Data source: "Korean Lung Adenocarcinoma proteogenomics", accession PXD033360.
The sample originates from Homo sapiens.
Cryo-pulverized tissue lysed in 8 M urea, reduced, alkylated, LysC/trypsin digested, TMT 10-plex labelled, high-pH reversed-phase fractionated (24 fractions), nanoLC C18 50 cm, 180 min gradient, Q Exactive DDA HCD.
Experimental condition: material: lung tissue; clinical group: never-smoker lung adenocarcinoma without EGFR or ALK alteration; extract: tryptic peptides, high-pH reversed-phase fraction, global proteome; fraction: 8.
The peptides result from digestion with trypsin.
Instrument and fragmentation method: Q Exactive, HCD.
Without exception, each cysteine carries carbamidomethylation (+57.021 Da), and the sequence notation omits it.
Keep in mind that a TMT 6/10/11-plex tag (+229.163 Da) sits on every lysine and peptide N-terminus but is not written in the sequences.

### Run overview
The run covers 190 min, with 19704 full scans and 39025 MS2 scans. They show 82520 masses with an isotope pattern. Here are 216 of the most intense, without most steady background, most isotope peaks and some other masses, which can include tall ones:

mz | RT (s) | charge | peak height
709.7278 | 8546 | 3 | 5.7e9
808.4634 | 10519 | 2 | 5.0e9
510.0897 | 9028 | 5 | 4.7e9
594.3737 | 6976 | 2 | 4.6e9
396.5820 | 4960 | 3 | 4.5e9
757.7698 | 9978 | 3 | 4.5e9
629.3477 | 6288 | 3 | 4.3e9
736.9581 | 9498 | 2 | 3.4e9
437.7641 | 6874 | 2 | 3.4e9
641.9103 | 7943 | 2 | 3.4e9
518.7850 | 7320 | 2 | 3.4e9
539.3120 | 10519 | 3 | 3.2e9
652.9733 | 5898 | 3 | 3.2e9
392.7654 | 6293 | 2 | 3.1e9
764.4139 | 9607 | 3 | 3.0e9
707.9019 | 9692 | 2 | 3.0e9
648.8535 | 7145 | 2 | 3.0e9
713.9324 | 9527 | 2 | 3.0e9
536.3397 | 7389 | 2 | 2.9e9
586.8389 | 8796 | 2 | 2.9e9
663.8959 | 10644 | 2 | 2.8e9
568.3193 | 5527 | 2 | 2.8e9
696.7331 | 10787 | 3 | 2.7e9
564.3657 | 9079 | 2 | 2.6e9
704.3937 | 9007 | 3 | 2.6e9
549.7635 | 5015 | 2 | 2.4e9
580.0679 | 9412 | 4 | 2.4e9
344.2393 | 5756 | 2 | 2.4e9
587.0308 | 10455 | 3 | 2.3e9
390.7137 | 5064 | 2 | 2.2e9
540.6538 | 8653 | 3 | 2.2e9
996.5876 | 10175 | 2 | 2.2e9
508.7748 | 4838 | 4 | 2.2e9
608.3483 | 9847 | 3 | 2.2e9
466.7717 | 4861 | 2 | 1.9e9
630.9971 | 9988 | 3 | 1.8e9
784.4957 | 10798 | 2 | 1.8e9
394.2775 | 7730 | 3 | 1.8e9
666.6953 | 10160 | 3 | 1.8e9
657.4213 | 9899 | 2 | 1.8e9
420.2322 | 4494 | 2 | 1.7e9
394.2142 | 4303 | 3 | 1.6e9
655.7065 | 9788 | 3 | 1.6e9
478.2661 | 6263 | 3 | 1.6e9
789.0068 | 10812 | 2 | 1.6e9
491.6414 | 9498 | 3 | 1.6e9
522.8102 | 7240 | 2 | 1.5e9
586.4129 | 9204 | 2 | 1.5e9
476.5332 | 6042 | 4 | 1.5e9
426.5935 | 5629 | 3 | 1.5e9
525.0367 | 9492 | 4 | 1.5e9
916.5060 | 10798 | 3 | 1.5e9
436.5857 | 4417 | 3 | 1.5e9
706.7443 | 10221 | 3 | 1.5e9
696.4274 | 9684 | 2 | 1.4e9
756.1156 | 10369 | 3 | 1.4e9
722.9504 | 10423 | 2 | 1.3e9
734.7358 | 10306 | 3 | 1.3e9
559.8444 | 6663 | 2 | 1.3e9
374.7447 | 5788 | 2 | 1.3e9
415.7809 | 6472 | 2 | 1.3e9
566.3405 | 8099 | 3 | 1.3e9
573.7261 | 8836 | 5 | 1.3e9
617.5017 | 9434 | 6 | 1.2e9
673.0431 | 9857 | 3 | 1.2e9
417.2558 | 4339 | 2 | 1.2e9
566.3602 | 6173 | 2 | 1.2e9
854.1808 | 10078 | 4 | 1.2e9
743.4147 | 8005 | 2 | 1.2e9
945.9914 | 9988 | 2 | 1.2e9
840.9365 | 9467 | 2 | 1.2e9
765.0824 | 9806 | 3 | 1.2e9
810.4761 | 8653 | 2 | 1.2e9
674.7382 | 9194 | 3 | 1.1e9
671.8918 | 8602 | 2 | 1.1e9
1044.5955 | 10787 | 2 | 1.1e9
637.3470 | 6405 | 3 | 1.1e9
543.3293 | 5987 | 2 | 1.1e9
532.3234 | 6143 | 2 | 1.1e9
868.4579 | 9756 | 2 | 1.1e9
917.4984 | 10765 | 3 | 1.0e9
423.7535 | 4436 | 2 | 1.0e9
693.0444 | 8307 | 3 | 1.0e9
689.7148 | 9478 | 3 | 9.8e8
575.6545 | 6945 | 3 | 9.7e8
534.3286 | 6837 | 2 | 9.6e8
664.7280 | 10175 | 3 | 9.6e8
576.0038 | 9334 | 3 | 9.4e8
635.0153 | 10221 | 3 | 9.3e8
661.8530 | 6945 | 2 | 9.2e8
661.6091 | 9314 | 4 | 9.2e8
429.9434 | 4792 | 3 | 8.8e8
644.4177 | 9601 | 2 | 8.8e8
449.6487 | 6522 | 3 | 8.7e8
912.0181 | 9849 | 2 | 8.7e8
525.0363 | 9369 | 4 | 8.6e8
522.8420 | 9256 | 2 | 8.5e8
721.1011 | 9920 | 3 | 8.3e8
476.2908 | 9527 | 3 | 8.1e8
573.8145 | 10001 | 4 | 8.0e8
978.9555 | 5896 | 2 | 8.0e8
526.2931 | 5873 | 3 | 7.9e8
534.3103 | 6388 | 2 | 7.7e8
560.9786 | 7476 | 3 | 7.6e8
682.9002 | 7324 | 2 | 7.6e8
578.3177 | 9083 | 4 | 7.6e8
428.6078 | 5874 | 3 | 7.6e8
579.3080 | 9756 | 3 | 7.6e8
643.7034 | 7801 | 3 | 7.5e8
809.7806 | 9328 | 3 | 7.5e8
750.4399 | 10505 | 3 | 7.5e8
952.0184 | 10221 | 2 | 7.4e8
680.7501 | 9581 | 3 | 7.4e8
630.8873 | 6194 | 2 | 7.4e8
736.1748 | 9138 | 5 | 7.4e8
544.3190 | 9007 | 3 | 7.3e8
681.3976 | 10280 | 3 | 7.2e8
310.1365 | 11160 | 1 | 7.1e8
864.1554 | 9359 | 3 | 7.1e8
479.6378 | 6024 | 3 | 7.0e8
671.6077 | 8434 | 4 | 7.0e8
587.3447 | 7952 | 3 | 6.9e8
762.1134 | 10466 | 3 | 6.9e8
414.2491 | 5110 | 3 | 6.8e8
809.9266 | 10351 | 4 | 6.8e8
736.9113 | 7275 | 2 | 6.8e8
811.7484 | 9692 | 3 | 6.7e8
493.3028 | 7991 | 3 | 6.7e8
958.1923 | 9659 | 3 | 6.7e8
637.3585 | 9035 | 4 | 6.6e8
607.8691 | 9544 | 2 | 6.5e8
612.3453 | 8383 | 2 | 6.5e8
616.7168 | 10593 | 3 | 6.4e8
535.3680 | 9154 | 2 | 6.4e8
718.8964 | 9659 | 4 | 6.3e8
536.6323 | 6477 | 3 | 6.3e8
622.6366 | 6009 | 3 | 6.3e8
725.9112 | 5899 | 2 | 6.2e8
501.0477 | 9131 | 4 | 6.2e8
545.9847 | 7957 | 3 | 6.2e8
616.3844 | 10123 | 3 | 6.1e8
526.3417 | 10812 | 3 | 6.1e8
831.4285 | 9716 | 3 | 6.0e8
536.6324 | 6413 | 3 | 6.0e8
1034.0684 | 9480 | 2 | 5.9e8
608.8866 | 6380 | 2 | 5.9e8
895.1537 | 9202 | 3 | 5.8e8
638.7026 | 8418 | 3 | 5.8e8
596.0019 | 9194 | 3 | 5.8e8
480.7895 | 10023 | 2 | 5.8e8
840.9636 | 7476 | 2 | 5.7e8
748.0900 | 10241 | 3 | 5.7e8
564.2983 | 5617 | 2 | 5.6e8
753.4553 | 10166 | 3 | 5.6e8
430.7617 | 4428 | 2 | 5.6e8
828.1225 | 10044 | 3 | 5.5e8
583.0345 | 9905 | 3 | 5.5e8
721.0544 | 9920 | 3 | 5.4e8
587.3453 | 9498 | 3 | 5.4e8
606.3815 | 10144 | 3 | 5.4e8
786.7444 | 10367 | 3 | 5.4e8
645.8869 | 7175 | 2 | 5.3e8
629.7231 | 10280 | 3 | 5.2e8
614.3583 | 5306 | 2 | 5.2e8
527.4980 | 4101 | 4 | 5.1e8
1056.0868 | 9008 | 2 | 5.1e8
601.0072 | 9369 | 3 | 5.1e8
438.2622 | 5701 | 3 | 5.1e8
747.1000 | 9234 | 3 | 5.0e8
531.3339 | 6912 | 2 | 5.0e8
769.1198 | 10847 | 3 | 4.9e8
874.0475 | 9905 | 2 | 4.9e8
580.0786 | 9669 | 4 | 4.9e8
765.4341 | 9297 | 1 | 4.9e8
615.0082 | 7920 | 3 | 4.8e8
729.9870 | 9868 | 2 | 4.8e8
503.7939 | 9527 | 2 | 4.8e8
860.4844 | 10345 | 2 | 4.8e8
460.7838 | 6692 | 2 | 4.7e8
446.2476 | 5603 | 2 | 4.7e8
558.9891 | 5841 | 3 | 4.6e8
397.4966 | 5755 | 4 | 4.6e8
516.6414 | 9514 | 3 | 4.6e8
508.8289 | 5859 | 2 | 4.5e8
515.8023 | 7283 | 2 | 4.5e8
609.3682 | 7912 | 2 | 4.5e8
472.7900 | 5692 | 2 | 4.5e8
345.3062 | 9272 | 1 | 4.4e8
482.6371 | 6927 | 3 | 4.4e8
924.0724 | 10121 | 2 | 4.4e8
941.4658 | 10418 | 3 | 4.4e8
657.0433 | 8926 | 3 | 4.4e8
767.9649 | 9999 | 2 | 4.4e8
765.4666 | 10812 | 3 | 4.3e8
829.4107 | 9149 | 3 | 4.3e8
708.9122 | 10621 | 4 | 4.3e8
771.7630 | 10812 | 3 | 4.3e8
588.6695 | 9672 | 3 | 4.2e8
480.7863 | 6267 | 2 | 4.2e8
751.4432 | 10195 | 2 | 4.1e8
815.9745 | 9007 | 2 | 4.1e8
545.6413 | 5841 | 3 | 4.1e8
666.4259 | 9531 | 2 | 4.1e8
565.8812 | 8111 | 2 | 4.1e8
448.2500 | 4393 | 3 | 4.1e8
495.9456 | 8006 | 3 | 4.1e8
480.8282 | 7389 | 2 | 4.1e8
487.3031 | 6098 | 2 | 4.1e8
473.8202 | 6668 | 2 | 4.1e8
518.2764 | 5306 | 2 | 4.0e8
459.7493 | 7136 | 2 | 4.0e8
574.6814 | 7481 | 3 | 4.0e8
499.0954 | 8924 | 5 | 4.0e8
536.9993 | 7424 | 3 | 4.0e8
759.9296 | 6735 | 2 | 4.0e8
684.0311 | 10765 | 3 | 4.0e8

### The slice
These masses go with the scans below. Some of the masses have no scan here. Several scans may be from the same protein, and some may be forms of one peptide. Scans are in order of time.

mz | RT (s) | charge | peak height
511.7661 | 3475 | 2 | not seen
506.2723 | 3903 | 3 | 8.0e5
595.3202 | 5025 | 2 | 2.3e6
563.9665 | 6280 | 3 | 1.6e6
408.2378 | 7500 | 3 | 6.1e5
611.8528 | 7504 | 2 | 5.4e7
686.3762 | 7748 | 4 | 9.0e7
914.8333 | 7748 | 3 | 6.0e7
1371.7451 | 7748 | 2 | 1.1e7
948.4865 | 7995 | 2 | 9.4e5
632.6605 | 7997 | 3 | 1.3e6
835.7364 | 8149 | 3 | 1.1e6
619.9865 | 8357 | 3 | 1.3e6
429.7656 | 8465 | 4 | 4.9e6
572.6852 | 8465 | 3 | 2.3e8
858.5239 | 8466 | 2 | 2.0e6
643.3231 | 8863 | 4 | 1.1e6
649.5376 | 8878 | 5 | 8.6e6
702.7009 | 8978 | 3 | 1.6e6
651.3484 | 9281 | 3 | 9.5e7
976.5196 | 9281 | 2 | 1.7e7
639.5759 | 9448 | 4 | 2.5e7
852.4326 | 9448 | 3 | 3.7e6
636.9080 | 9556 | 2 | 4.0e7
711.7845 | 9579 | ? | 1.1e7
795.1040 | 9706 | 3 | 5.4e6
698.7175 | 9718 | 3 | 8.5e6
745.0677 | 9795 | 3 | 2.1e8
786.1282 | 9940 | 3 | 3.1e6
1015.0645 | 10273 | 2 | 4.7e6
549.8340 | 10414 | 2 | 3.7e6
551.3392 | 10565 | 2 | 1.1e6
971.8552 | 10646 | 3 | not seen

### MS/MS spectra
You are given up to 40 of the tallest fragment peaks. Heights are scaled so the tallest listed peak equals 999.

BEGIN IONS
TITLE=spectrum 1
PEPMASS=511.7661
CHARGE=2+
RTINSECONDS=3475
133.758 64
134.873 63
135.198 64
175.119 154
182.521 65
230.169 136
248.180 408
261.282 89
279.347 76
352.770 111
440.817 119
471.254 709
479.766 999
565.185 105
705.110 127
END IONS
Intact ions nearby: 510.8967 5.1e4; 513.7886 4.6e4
Top hit: unknown

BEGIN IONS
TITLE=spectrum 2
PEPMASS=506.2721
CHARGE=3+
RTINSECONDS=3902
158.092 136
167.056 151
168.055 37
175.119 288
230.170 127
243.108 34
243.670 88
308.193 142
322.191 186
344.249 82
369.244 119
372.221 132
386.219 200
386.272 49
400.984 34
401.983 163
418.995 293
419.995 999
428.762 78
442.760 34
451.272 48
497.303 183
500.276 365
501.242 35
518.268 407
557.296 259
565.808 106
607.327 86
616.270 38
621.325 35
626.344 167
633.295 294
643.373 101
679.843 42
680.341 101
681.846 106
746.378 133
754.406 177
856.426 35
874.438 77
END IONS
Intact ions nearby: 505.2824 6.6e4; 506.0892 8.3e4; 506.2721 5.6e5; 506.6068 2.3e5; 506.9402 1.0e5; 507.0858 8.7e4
Top hit: RQEQIDNQTR
Conf.: 99%
Other possibilities: none close
From: Spectrin alpha chain, non-erythrocytic 1 (SPTAN1, Q13813)
Marked peaks:
  158.092 y1-NH3
  175.119 y1
  230.170 intact tag
  243.108 internal NQ
  322.191 b3²⁺
  386.219 b4²⁺
  386.272 b1
  442.760 b5²⁺
  497.303 b2-NH3
  500.276 b6²⁺
  501.242 y4-NH3
  518.268 y4
  557.296 b7²⁺
  616.270 y5-NH3
  621.325 b8²⁺
  626.344 b3-NH3
  633.295 y5
  643.373 b3
  746.378 y6
  754.406 b4-NH3
  856.426 y7-H2O
  874.438 y7

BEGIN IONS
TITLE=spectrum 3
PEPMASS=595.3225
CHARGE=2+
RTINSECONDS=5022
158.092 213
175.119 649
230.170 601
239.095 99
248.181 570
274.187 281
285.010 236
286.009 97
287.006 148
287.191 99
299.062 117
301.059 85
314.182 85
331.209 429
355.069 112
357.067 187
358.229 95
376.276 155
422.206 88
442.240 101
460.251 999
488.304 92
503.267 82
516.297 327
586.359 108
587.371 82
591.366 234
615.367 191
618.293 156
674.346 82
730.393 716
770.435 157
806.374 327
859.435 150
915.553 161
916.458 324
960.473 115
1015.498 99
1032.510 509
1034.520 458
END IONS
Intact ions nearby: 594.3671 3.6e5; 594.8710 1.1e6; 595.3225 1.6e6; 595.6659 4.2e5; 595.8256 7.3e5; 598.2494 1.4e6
Top hit: GTQVDEGVR
Conf.: 99%
Other possibilities: none close
From: Dihydropyrimidinase-related protein 3 (DPYSL3, Q14195)
Marked peaks:
  158.092 y1-NH3
  175.119 y1
  230.170 intact tag
  274.187 y2
  287.191 b1
  314.182 y3-NH3
  331.209 y3
  442.240 y4-H2O
  460.251 y4
  488.304 a3
  516.297 b3
  587.371 a4
  615.367 b4
  674.346 y6
  730.393 b5
  859.435 b6
  916.458 b7

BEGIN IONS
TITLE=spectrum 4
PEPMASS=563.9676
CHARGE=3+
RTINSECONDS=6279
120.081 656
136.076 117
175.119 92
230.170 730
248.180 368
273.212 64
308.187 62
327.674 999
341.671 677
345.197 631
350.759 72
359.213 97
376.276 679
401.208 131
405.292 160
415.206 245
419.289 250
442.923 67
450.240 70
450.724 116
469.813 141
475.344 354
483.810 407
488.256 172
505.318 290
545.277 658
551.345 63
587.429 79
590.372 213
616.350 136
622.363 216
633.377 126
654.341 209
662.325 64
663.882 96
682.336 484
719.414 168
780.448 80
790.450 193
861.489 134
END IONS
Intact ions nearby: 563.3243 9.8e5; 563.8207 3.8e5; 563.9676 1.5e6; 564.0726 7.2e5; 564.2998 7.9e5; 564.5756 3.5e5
Top hit: EEGHFAAEDVK
Conf.: 99%
Other possibilities: none close
From: Spectrin alpha chain, non-erythrocytic 1 (SPTAN1, Q13813)
Marked peaks:
  120.081 imm(F)
  230.170 intact tag
  341.671 b4²⁺
  359.213 b1
  376.276 y1
  415.206 b5²⁺
  450.724 b6²⁺
  475.344 y2
  488.256 b2
  545.277 b3
  590.372 y3
  654.341 a4
  682.336 b4
  719.414 y4
  790.450 y5
  861.489 y6

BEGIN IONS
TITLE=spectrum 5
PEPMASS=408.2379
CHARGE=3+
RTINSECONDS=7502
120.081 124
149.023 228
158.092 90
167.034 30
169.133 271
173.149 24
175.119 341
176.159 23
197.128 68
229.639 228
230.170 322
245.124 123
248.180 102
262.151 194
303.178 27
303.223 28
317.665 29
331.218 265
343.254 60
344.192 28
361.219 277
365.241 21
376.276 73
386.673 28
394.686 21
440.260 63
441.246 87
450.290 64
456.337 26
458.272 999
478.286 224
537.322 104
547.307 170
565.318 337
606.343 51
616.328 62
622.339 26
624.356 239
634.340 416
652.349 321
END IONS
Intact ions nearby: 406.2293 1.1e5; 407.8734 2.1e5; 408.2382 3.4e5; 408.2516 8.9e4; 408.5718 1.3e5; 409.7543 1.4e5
Top hit: TFSSIPVSR
Conf.: 99%
Other possibilities: none close
From: Cytoplasmic dynein 1 heavy chain 1 (DYNC1H1, Q14204)
Marked peaks:
  120.081 imm(F)
  158.092 y1-NH3
  169.133 internal PV-CO
  175.119 y1
  197.128 internal PV
  229.639 y4²⁺
  230.170 intact tag
  245.124 y2-NH3
  262.151 y2
  303.223 a1
  331.218 b1
  344.192 y3-NH3
  361.219 y3
  440.260 y4-H2O
  441.246 y4-NH3
  450.290 a2
  458.272 y4
  478.286 b2
  537.322 a3
  547.307 b3-H2O
  565.318 b3
  624.356 a4
  634.340 b4-H2O
  652.349 b4

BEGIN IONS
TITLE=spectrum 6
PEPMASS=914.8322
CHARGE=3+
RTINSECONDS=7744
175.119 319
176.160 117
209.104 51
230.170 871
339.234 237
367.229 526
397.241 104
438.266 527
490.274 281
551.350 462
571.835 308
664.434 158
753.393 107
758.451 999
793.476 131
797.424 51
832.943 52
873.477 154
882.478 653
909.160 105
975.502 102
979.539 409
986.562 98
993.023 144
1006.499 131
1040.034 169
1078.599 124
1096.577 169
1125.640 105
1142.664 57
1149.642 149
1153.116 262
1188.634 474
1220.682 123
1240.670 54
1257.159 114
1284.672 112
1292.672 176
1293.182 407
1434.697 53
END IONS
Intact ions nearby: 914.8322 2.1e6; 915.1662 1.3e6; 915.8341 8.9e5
Top hit: HALLEADVAAHQDRIDGITIQAR
Conf.: 99%
Other possibilities: none close
From: Spectrin alpha chain, non-erythrocytic 1 (SPTAN1, Q13813)
Marked peaks:
  175.119 y1
  209.104 internal AH
  230.170 intact tag
  339.234 a1
  367.229 b1
  397.241 b5²⁺
  438.266 b2
  490.274 b7²⁺
  551.350 b3
  571.835 y10²⁺
  664.434 b4
  753.393 y13-NH3²⁺
  758.451 y7
  793.476 b5
  797.424 y14²⁺
  832.943 y15²⁺
  873.477 y8
  882.478 y16²⁺
  909.160 parent-NH3³⁺
  975.502 y18²⁺
  979.539 b7
  986.562 y9
  993.023 b16²⁺
  1040.034 y19²⁺
  1078.599 b8
  1096.577 y20²⁺
  1125.640 y10-NH3
  1142.664 y10
  1149.642 b9
  1153.116 y21²⁺
  1188.634 y22²⁺
  1220.682 b10
  1240.670 y11-NH3

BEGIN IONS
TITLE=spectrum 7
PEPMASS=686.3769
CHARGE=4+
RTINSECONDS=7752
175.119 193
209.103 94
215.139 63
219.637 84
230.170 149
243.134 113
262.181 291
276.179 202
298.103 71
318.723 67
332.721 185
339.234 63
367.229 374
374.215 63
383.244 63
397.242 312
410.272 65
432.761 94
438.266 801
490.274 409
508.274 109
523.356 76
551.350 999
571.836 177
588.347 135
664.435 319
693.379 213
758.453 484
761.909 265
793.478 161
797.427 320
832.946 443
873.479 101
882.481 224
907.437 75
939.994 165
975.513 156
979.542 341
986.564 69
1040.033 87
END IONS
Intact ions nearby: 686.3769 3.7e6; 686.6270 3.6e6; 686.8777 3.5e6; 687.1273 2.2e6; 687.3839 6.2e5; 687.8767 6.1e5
The same neutral mass as scan 6, in a different charge state and at about the same time. Shared peaks include that scan's y8, y9, y10²⁺, y14²⁺, y15²⁺, y16²⁺, y18²⁺ and y19²⁺.
Top hit: HALLEADVAAHQDRIDGITIQAR
Conf.: 99%
Other possibilities: none close
From: Spectrin alpha chain, non-erythrocytic 1 (SPTAN1, Q13813)
Marked peaks:
  175.119 y1
  209.103 internal AH
  215.139 internal IT
  219.637 b2²⁺
  230.170 intact tag
  243.134 internal LE
  276.179 b3²⁺
  332.721 b4²⁺
  339.234 a1
  367.229 b1
  374.215 y3
  397.242 b5²⁺
  410.272 a2
  432.761 b6²⁺
  438.266 b2
  490.274 b7²⁺
  508.274 y13³⁺
  523.356 a3
  551.350 b3
  571.836 y10²⁺
  588.347 y5
  664.435 b4
  693.379 y12²⁺
  758.453 y7
  761.909 y13²⁺
  793.478 b5
  797.427 y14²⁺
  832.946 y15²⁺
  873.479 y8
  882.481 y16²⁺
  939.994 y17²⁺
  975.513 y18²⁺
  979.542 b7
  986.564 y9
  1040.033 y19²⁺

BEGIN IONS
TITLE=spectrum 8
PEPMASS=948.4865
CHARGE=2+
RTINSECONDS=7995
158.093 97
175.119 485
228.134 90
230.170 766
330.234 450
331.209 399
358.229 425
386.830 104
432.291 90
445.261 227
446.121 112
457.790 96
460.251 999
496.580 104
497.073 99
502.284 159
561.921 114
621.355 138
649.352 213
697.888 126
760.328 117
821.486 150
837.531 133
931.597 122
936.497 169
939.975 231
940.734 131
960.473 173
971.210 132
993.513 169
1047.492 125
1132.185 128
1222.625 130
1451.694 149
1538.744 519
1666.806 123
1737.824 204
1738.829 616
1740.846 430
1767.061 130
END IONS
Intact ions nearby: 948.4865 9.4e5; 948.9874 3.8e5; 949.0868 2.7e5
Compared with scan 3, this peptide measures about 706.33 Da heavier. Recurring here: that scan's y1, y3 and y4. Moved by the same mass: that scan's b1 to 993.513 (b8 here), b3 to 1222.625 (b10 here).
Top hit: QSGFSLSGTQVDEGVR
Conf.: 99%
Other possibilities: none close
From: Dihydropyrimidinase-related protein 3 (DPYSL3, Q14195)
Marked peaks:
  158.093 y1-NH3
  175.119 y1
  228.134 internal QV
  230.170 intact tag
  330.234 a1
  331.209 y3
  358.229 b1
  445.261 b2
  460.251 y4
  502.284 b3
  621.355 a4
  649.352 b4
  936.497 b7
  939.975 parent-NH3²⁺
  960.473 y9
  993.513 b8
  1222.625 b10
  1538.744 y15

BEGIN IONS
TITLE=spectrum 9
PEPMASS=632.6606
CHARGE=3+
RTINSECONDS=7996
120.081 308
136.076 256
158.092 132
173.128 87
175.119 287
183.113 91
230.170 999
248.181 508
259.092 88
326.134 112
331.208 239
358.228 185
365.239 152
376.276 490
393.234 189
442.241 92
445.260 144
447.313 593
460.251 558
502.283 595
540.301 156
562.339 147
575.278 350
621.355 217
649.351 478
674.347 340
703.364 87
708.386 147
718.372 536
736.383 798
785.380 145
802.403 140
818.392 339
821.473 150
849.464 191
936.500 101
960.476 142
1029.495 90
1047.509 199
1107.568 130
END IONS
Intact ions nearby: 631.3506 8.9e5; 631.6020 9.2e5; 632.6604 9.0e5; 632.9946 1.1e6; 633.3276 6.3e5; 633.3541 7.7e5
The same neutral mass as scan 8, in a different charge state and at about the same time. The peaks in common include scan 8's b2, b3, b4, b7, y1, y3, y4 and y9.
Top hit: QSGFSLSGTQVDEGVR
Conf.: 99%
Other possibilities: none close
From: Dihydropyrimidinase-related protein 3 (DPYSL3, Q14195)
Marked peaks:
  120.081 imm(F)
  158.092 y1-NH3
  175.119 y1
  230.170 intact tag
  331.208 y3
  358.228 b1
  442.241 y4-H2O
  445.260 b2
  460.251 y4
  502.283 b3
  575.278 y5
  621.355 a4
  649.351 b4
  674.347 y6
  708.386 a5
  718.372 b5-H2O
  736.383 b5
  785.380 y7-NH3
  802.403 y7
  821.473 a6
  849.464 b6
  936.500 b7
  960.476 y9
  1029.495 y10-H2O
  1047.509 y10

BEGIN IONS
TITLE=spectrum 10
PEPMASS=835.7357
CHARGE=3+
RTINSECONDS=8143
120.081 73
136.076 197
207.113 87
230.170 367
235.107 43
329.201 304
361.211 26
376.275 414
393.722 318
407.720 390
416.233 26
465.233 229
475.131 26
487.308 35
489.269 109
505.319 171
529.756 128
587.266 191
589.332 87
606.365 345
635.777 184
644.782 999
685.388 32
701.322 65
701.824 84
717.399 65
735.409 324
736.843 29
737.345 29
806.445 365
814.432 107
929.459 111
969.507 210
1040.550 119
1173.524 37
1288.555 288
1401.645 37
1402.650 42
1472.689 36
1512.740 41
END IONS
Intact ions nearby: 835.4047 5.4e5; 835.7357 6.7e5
Top hit: MQM[Oxidation]LEDEDDLAYAETEK
Conf.: 90%
Other possibilities: none close
From: Cytoplasmic dynein 1 heavy chain 1 (DYNC1H1, Q14204)
Marked peaks:
  136.076 imm(Y)
  230.170 intact tag
  361.211 b1
  376.275 y1
  475.131 internal DEDD
  487.308 y2-H2O
  489.269 b2
  505.319 y2
  606.365 y3
  685.388 b4-CH4SO
  717.399 y4-H2O
  735.409 y4
  806.445 y5
  814.432 b5-CH4SO
  929.459 b6-CH4SO
  969.507 y6
  1040.550 y7
  1173.524 b8-CH4SO
  1288.555 b9-CH4SO
  1401.645 b10-CH4SO
  1402.650 b10-CH4SO isotope
  1512.740 y11

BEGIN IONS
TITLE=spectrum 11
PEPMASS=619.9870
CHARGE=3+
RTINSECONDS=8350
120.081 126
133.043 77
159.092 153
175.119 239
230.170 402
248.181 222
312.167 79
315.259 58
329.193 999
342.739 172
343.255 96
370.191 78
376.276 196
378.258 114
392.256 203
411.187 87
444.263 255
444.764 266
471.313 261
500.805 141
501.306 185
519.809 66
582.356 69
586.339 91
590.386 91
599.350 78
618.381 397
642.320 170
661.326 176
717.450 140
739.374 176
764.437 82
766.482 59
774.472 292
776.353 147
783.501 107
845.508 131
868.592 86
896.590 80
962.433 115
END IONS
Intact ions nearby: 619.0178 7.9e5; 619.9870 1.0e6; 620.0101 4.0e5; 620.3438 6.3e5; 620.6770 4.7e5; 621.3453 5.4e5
Top hit: IQFVGACNPPTDPGR
Conf.: 99%
Other possibilities: none close
From: Cytoplasmic dynein 1 heavy chain 1 (DYNC1H1, Q14204)
Marked peaks:
  120.081 imm(F)
  133.043 imm(C(cam))
  175.119 y1
  230.170 intact tag
  312.167 y3-NH3
  315.259 a1
  329.193 y3
  343.255 b1
  370.191 y7²⁺
  411.187 internal PPTD
  471.313 b2
  590.386 a3
  618.381 b3
  642.320 y6
  717.450 b4
  739.374 y7
  774.472 b5
  845.508 b6

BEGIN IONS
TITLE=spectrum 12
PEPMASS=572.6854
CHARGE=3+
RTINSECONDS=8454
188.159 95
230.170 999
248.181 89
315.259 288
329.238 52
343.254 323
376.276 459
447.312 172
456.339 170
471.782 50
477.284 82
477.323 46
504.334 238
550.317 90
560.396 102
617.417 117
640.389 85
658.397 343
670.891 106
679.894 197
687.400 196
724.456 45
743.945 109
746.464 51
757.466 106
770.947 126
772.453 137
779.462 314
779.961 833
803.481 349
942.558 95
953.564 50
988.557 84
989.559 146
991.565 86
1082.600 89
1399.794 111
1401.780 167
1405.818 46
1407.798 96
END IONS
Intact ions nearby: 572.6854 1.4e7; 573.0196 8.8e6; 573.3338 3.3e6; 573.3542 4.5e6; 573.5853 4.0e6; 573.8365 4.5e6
Top hit: IIDSVRGELQK
Conf.: 99%
Other possibilities: none close
From: Cytoplasmic dynein 1 heavy chain 1 (DYNC1H1, Q14204)
Marked peaks:
  230.170 intact tag
  315.259 a1
  343.254 b1
  376.276 y1
  456.339 b2
  471.782 y6-NH3²⁺
  477.284 b7-NH3²⁺
  504.334 y2
  550.317 b8²⁺
  617.417 y3
  640.389 b4-H2O
  658.397 b4
  670.891 b10²⁺
  687.400 y10²⁺
  746.464 y4
  757.466 b5
  803.481 y5
  942.558 y6-NH3
  953.564 b7-NH3
  1082.600 b8-NH3

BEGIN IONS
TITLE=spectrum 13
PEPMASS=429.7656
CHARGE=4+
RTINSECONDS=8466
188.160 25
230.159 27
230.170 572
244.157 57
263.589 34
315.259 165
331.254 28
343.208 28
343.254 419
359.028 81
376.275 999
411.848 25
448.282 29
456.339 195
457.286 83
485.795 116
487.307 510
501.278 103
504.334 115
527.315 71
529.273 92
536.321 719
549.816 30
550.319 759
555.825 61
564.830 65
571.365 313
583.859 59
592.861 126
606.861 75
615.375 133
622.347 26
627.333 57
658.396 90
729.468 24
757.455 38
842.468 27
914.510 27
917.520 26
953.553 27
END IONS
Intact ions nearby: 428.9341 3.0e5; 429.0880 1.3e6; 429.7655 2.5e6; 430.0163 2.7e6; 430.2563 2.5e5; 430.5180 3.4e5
Same neutral mass as scan 12, at another charge and at about the same time. The peaks in common include scan 12's b1, b2, b4, b8²⁺, y1 and y2.
Top hit: IIDSVRGELQK
Conf.: 99%
Other possibilities: none close
From: Cytoplasmic dynein 1 heavy chain 1 (DYNC1H1, Q14204)
Marked peaks:
  230.170 intact tag
  244.157 y2-NH3²⁺
  315.259 a1
  343.208 internal SVR
  343.254 b1
  376.275 y1
  448.282 b6-H2O²⁺
  456.339 b2
  457.286 b6²⁺
  485.795 b7²⁺
  487.307 y2-NH3
  504.334 y2
  550.319 b8²⁺
  564.830 y8-NH3²⁺
  571.365 b3
  606.861 b9²⁺
  622.347 y9-NH3²⁺
  658.396 b4
  953.553 b7-NH3

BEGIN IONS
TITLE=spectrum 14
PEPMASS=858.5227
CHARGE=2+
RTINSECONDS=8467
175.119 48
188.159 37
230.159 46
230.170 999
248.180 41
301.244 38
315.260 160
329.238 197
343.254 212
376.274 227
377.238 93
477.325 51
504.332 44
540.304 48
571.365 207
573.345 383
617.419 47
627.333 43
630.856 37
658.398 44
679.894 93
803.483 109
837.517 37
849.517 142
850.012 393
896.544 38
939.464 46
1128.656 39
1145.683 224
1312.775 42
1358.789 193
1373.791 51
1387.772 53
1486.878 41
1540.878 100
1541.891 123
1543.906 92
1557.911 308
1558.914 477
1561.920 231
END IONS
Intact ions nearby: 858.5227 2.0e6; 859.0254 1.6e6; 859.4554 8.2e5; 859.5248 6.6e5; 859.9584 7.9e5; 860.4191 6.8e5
The same neutral mass as scan 13, in a different charge state and at about the same time. Recurring here: that scan's b1, b3, b4, y1 and y2.
Top hit: IIDSVRGELQK
Conf.: 99%
Other possibilities: none close
From: Cytoplasmic dynein 1 heavy chain 1 (DYNC1H1, Q14204)
Marked peaks:
  230.170 intact tag
  315.260 a1
  343.254 b1
  376.274 y1
  504.332 y2
  571.365 b3
  573.345 y8²⁺
  617.419 y3
  630.856 y9²⁺
  658.398 b4
  803.483 y5
  849.517 parent-H2O²⁺
  850.012 parent-NH3²⁺
  896.544 b6-NH3
  1128.656 y8-NH3
  1145.683 y8
  1373.791 y10

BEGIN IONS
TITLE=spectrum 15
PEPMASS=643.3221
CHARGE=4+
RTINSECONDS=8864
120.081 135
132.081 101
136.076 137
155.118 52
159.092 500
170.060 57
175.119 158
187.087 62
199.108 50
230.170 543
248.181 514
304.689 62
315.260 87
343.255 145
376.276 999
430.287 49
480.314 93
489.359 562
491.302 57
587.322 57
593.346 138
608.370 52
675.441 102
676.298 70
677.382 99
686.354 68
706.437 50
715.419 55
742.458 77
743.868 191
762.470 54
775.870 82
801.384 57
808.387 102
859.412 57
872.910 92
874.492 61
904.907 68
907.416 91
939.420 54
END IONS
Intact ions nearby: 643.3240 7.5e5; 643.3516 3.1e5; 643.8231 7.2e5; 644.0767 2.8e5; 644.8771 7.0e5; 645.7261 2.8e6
Top hit: LHQFFRDM[Oxidation]DDEESWIK
Conf.: 99%
Other possibilities: none close
From: Spectrin alpha chain, non-erythrocytic 1 (SPTAN1, Q13813)
Marked peaks:
  120.081 imm(F)
  159.092 imm(W)
  230.170 intact tag
  304.689 b3²⁺
  315.260 a1
  343.255 b1
  376.276 y1
  480.314 b2
  489.359 y2
  587.322 b7²⁺
  608.370 b3
  675.441 y3
  762.470 y4
  775.870 b10²⁺
  874.492 y5-NH3
  904.907 b12²⁺
  939.420 b13-H2O²⁺

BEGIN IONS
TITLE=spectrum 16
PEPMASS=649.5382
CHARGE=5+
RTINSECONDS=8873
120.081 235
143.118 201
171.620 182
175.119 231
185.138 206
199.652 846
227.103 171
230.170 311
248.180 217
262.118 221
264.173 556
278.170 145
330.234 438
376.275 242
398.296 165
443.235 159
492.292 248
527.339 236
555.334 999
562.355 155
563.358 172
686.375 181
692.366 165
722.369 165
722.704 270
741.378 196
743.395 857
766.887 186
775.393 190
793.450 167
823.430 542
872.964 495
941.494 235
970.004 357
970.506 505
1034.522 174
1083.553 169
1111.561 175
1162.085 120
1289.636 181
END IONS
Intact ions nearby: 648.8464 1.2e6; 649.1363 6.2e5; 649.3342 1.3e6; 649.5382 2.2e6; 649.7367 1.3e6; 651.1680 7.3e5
Top hit: M[Oxidation]LEMGITGPEGHVLSRPEELEAEAVFR via the M+1 peak
Conf.: 70%
Other possibilities: MLEM[Oxidation]GITGPEGHVLSRPEELEAEAVFR via the M+1 peak, 15%
From: Dihydropyrimidinase-related protein 3 (DPYSL3, Q14195)
Marked peaks (best match):
  120.081 imm(F)
  175.119 y1
  230.170 intact tag
  492.292 y4
  555.334 b3-CH4SO
  686.375 b4-CH4SO
  692.366 y6
  722.369 y19³⁺
  722.704 y19³⁺ isotope
  741.378 y20³⁺
  743.395 b5-CH4SO
  766.887 y13²⁺
  823.430 y14²⁺
  872.964 y15²⁺
  941.494 y16²⁺
  970.004 y17²⁺
  970.506 y17²⁺ isotope
  1034.522 y18²⁺
  1111.561 y20²⁺
  1162.085 y21²⁺
  1289.636 y11

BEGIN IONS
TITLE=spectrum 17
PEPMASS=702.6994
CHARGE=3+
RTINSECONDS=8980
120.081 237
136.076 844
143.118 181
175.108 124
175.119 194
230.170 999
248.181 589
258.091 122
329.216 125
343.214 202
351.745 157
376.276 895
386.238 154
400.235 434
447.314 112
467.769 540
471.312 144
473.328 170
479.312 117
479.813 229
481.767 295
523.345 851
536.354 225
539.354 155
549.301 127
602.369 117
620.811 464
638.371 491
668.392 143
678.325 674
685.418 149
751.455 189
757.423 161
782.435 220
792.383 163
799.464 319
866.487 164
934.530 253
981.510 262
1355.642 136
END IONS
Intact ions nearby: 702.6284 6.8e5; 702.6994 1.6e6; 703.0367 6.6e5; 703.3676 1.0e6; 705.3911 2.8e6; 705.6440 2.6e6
Top hit: RGIENYYDDLDFK
Conf.: 99%
Other possibilities: none close
From: Tetraspanin-15 (TSPAN15, O95858)
Marked peaks:
  120.081 imm(F)
  136.076 imm(Y)
  230.170 intact tag
  343.214 b4²⁺
  376.276 y1
  400.235 b5²⁺
  481.767 b6²⁺
  523.345 y2
  539.354 b3-NH3
  620.811 b8²⁺
  638.371 y3
  668.392 b4-NH3
  678.325 b9²⁺
  685.418 b4
  751.455 y4
  782.435 b5-NH3
  792.383 b11²⁺
  799.464 b5
  866.487 y5
  981.510 y6
  1355.642 b9

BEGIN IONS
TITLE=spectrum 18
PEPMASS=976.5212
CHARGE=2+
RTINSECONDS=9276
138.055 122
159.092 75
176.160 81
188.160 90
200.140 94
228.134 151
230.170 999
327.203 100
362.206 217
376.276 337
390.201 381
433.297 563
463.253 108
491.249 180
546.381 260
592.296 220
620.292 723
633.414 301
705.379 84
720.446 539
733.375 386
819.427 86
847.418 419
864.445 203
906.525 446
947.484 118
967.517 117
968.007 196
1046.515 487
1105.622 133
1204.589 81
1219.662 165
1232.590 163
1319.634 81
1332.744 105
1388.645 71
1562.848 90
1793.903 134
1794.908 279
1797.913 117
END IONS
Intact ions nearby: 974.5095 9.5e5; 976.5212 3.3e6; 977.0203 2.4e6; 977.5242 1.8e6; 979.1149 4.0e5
Top hit: CTELNQAWSSLGK
Conf.: 99%
Other possibilities: none close
From: Spectrin alpha chain, non-erythrocytic 1 (SPTAN1, Q13813)
Marked peaks:
  159.092 imm(W)
  200.140 internal LN-CO
  228.134 internal LN
  230.170 intact tag
  362.206 a1
  376.276 y1
  390.201 b1
  433.297 y2
  463.253 a2
  491.249 b2
  546.381 y3
  592.296 a3
  620.292 b3
  633.414 y4
  705.379 a4
  720.446 y5
  733.375 b4
  819.427 a5
  847.418 b5
  906.525 y6
  967.517 parent-H2O²⁺
  968.007 parent-NH3²⁺
  1046.515 b7
  1105.622 y8
  1219.662 y9
  1232.590 b8
  1319.634 b9
  1332.744 y10
  1388.645 b10-H2O
  1562.848 y12

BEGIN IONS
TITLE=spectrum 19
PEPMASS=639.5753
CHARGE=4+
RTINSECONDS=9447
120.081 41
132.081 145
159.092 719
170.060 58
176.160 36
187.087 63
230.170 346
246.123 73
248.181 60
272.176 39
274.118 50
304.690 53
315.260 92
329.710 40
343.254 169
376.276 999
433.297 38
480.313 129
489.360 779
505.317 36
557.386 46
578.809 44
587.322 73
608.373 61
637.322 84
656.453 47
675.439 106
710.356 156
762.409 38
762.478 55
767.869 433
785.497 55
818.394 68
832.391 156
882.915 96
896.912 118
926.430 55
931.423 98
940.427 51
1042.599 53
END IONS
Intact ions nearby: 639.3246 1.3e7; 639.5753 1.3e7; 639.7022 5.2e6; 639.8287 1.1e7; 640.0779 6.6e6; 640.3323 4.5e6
Top hit: LHQFFRDMDDEESWIK via the M+1 peak
Conf.: 99%
Other possibilities: none close
From: Spectrin alpha chain, non-erythrocytic 1 (SPTAN1, Q13813)
Marked peaks:
  120.081 imm(F)
  159.092 imm(W)
  230.170 intact tag
  246.123 internal SW-CO
  274.118 internal SW
  304.690 b3²⁺
  315.260 a1
  329.710 y3-NH3²⁺
  343.254 b1
  376.276 y1
  480.313 b2
  489.360 y2
  578.809 b7-NH3²⁺
  587.322 b7²⁺
  608.373 b3
  675.439 y3
  710.356 b9²⁺
  762.478 y4
  767.869 b10²⁺
  832.391 b11²⁺
  896.912 b12²⁺
  931.423 b13-H2O²⁺
  940.427 b13²⁺

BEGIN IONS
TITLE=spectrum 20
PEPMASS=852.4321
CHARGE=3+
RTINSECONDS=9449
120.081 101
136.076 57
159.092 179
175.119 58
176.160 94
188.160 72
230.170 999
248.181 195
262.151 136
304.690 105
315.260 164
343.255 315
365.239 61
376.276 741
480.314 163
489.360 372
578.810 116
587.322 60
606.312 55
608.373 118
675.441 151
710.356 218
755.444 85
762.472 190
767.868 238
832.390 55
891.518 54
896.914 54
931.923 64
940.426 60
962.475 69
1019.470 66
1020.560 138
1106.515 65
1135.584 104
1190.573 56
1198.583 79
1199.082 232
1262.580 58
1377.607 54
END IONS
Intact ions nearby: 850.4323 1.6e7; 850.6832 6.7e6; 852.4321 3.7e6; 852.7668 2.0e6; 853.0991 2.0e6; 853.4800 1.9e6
Top hit: LHQFFRDMDDEESWIK via the M+1 peak
Conf.: 99%
Other possibilities: none close
From: Spectrin alpha chain, non-erythrocytic 1 (SPTAN1, Q13813)
Marked peaks:
  120.081 imm(F)
  159.092 imm(W)
  230.170 intact tag
  304.690 b3²⁺
  315.260 a1
  343.255 b1
  376.276 y1
  480.314 b2
  489.360 y2
  578.810 b7-NH3²⁺
  587.322 b7²⁺
  608.373 b3
  675.441 y3
  710.356 b9²⁺
  755.444 b4
  762.472 y4
  767.868 b10²⁺
  832.390 b11²⁺
  891.518 y5
  896.914 b12²⁺
  931.923 b13-NH3²⁺
  940.426 b13²⁺
  1020.560 y6
  1106.515 y15²⁺
  1135.584 y7

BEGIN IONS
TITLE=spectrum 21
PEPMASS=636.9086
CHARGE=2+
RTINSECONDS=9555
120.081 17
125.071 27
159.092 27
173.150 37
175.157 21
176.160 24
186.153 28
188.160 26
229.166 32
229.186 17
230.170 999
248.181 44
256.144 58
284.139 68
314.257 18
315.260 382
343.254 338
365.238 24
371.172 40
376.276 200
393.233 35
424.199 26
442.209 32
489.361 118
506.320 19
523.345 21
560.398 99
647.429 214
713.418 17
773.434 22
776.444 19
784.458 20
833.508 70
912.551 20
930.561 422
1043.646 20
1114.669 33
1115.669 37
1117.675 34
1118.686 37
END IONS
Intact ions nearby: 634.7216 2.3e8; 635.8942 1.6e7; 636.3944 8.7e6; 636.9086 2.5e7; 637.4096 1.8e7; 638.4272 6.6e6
Top hit: IPWSALK
Conf.: 99%
Other possibilities: none close
From: Cytoplasmic dynein 1 heavy chain 1 (DYNC1H1, Q14204)
Marked peaks:
  159.092 imm(W)
  230.170 intact tag
  256.144 internal PW-CO
  284.139 internal PW
  315.260 a1
  343.254 b1
  371.172 internal PWS
  376.276 y1
  442.209 internal PWSA
  489.361 y2
  560.398 y3
  647.429 y4
  713.418 b4
  784.458 b5
  833.508 y5
  912.551 y6-H2O
  930.561 y6

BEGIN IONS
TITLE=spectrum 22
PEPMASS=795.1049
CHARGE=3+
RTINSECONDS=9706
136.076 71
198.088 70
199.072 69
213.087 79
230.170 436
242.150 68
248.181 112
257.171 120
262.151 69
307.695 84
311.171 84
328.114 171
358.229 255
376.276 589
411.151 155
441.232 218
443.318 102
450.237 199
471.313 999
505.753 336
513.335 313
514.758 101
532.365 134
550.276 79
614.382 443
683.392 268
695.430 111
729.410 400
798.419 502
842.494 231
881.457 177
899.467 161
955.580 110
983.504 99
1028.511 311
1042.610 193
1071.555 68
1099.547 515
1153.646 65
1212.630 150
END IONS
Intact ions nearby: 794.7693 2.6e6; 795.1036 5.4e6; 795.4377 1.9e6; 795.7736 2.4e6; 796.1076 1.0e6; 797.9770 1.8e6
Top hit: GALPDDTEALQSLIDTHK via the M+1 peak
Conf.: 90%
Other possibilities: none close
From: Microtubule-actin cross-linking factor 1, isoforms 1/2/3/4/5 (MACF1, Q9UPN3)
Marked peaks:
  213.087 internal PD
  230.170 intact tag
  242.150 internal LQ
  257.171 y2²⁺
  307.695 y3²⁺
  328.114 internal PDD
  358.229 b2
  376.276 y1
  443.318 a3
  471.313 b3
  513.335 y2
  614.382 y3
  683.392 b5
  729.410 y4
  798.419 b6
  842.494 y5
  881.457 b7-H2O
  899.467 b7
  955.580 y6
  1028.511 b8
  1042.610 y7
  1071.555 a9
  1099.547 b9
  1153.646 y8-NH3
  1212.630 b10

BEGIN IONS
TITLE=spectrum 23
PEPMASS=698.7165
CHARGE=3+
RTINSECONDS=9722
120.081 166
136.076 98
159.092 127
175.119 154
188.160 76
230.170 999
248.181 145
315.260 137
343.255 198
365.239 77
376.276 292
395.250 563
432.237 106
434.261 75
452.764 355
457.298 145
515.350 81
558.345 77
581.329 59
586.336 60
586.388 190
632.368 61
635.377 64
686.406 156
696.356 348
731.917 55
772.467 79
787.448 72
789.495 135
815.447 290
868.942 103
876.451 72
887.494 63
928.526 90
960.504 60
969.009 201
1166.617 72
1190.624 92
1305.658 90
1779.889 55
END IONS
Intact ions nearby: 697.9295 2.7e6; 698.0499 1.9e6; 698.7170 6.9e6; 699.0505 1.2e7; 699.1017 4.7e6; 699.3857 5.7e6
Top hit: LNTQEIFDDWARK
Conf.: 99%
Other possibilities: none close
From: Cytoplasmic dynein 1 heavy chain 1 (DYNC1H1, Q14204)
Marked peaks:
  120.081 imm(F)
  159.092 imm(W)
  230.170 intact tag
  315.260 a1
  343.255 b1
  376.276 y1
  395.250 y4²⁺
  452.764 y5²⁺
  457.298 b2
  515.350 y2-NH3
  558.345 b3
  586.388 y3-NH3
  686.406 b4
  696.356 y9-NH3²⁺
  772.467 y4-NH3
  787.448 a5
  789.495 y4
  815.447 b5
  876.451 y12²⁺
  887.494 y5-NH3
  928.526 b6
  1166.617 y7
  1190.624 b8
  1305.658 b9

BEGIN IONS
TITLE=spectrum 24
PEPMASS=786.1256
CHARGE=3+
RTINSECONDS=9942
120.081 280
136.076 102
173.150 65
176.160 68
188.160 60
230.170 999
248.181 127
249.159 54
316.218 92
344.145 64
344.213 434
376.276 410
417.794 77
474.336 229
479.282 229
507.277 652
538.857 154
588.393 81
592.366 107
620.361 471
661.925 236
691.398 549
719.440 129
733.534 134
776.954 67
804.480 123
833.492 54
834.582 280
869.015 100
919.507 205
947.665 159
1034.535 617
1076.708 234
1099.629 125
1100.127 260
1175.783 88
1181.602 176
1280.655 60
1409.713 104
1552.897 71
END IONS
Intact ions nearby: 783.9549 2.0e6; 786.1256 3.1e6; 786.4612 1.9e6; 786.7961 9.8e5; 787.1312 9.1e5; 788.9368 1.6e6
Top hit: NYIALDDFVEITKK
Conf.: 99%
Other possibilities: none close
From: Wolframin (WFS1, O76024)
Marked peaks:
  120.081 imm(F)
  136.076 imm(Y)
  230.170 intact tag
  316.218 a1
  344.145 internal LDD
  344.213 b1
  376.276 y1
  417.794 y3²⁺
  474.336 y4²⁺
  479.282 a2
  507.277 b2
  538.857 y5²⁺
  588.393 y6²⁺
  592.366 a3
  620.361 b3
  661.925 y7²⁺
  691.398 b4
  719.440 y8²⁺
  733.534 y2
  776.954 y9²⁺
  804.480 b5
  833.492 y10²⁺
  834.582 y3
  869.015 y11²⁺
  919.507 b6
  947.665 y4
  1034.535 b7
  1076.708 y5
  1175.783 y6
  1181.602 b8
  1409.713 b10
  1552.897 y9

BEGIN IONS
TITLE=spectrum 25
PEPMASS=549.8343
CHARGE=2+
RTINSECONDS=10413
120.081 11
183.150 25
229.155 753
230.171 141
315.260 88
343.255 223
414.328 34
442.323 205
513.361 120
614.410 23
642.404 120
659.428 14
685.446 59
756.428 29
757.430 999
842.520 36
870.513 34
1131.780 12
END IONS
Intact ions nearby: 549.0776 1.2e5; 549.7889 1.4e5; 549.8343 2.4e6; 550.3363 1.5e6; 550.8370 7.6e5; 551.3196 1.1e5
Top hit: LVAEDIPL
Conf.: 99%
Other possibilities: none close
From: Cytoplasmic dynein 1 heavy chain 1 (DYNC1H1, Q14204)
Marked peaks:
  229.155 y2
  230.171 intact tag
  315.260 a1
  343.255 b1
  414.328 a2
  442.323 b2
  513.361 b3
  614.410 a4
  642.404 b4
  757.430 b5
  842.520 a6
  870.513 b6

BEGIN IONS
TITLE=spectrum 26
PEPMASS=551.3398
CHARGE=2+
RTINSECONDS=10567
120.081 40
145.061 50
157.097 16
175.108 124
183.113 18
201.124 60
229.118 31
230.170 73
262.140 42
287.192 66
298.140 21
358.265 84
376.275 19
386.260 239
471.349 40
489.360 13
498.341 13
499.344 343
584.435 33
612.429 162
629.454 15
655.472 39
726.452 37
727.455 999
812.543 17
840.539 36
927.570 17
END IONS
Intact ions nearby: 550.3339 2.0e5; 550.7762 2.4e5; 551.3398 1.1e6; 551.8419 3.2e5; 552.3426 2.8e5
Top hit: GVLLDISGV
Conf.: 99%
Other possibilities: none close
From: Phospholysine phosphohistidine inorganic pyrophosphate phosphatase (LHPP, Q9H008)
Marked peaks:
  145.061 internal SG
  157.097 y2-H2O
  175.108 y2
  183.113 internal IS-H2O
  201.124 internal IS
  229.118 internal LD
  230.170 intact tag
  262.140 y3
  287.192 b1
  358.265 a2
  386.260 b2
  471.349 a3
  499.344 b3
  584.435 a4
  612.429 b4
  727.455 b5
  812.543 a6
  840.539 b6
  927.570 b7

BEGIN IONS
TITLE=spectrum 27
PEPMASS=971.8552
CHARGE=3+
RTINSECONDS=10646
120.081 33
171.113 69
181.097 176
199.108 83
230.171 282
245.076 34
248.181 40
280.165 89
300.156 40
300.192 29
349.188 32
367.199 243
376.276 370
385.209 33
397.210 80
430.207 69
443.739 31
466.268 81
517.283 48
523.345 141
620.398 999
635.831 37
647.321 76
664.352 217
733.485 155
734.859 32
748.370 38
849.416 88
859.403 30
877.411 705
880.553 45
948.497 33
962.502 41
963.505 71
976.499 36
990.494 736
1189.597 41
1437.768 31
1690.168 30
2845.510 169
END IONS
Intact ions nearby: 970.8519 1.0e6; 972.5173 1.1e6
Top hit: NSSETEIPTVSVLADEEFLPFK via the M+3 peak
Conf.: 90%
Other possibilities: none close
From: Arginine-hydroxylase NDUFAF5, mitochondrial (NDUFAF5, Q5TEU4)
Marked peaks:
  120.081 imm(F)
  171.113 internal PT-CO
  181.097 internal PT-H2O
  199.108 internal PT
  230.171 intact tag
  245.076 internal DE
  300.156 internal LAD
  300.192 internal SVL
  376.276 y1
  385.209 internal PTVS
  523.345 y2
  620.398 y3
  647.321 b4
  733.485 y4
  748.370 b5
  849.416 a6
  859.403 b6-H2O
  877.411 b6
  880.553 y5
  962.502 a7
  963.505 a7 isotope
  990.494 b7

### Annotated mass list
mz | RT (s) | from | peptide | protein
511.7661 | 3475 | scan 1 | unlabelled | -
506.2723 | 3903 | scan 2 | RQEQIDNQTR | SPTAN1
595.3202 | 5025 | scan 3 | GTQVDEGVR | DPYSL3
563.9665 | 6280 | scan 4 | EEGHFAAEDVK | SPTAN1
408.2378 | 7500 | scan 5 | TFSSIPVSR | DYNC1H1
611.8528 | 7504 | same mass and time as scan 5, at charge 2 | TFSSIPVSR | DYNC1H1
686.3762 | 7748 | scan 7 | HALLEADVAAHQDRIDGITIQAR | SPTAN1
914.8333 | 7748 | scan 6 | HALLEADVAAHQDRIDGITIQAR | SPTAN1
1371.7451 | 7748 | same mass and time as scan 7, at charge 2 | HALLEADVAAHQDRIDGITIQAR | SPTAN1
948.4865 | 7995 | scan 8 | QSGFSLSGTQVDEGVR | DPYSL3
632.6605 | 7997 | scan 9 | QSGFSLSGTQVDEGVR | DPYSL3
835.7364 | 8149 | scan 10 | MQM[Oxidation]LEDEDDLAYAETEK | DYNC1H1
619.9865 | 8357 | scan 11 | IQFVGACNPPTDPGR | DYNC1H1
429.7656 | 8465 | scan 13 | IIDSVRGELQK | DYNC1H1
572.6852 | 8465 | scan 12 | IIDSVRGELQK | DYNC1H1
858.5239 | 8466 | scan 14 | IIDSVRGELQK | DYNC1H1
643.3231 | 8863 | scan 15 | LHQFFRDM[Oxidation]DDEESWIK | SPTAN1
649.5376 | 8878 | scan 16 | M[Oxidation]LEMGITGPEGHVLSRPEELEAEAVFR via the M+1 peak (site uncertain) | DPYSL3
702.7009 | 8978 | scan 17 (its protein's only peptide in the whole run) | RGIENYYDDLDFK | TSPAN15 (rests on one peptide)
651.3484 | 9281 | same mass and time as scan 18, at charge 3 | CTELNQAWSSLGK | SPTAN1
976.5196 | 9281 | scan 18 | CTELNQAWSSLGK | SPTAN1
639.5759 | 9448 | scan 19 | LHQFFRDMDDEESWIK via the M+1 peak | SPTAN1
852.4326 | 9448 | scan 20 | LHQFFRDMDDEESWIK via the M+1 peak | SPTAN1
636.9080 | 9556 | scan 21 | IPWSALK | DYNC1H1
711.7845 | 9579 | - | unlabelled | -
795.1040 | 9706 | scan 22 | GALPDDTEALQSLIDTHK via the M+1 peak | MACF1
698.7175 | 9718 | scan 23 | LNTQEIFDDWARK | DYNC1H1
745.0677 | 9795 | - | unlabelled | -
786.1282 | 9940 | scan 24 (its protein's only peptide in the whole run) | NYIALDDFVEITKK | WFS1 (rests on one peptide)
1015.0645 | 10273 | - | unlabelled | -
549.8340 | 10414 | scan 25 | LVAEDIPL | DYNC1H1
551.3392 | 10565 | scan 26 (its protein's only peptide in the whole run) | GVLLDISGV | LHPP (rests on one peptide)
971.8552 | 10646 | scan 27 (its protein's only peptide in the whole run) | NSSETEIPTVSVLADEEFLPFK via the M+3 peak | NDUFAF5 (rests on one peptide)

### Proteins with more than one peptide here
- Scans 2, 4, 6, 7, 15, 18, 19 and 20: 5 peptides of Spectrin alpha chain, non-erythrocytic 1 (SPTAN1, Q13813). These scans cover residues 720-742, 852-862, 1045-1054, 1314-1326 and 1766-1781 of its 2472 residues.
- Scans 3, 8, 9 and 16: 3 peptides of Dihydropyrimidinase-related protein 3 (DPYSL3, Q14195). These scans cover residues 212-238 and 535-550 of its 570 residues.
- Scans 5, 10, 11, 12, 13, 14, 21, 23 and 25: 7 peptides of Cytoplasmic dynein 1 heavy chain 1 (DYNC1H1, Q14204). These scans cover residues 693-705, 2149-2156, 2287-2297, 2706-2720, 4160-4168, 4238-4244 and 4346-4362 of its 4646 residues.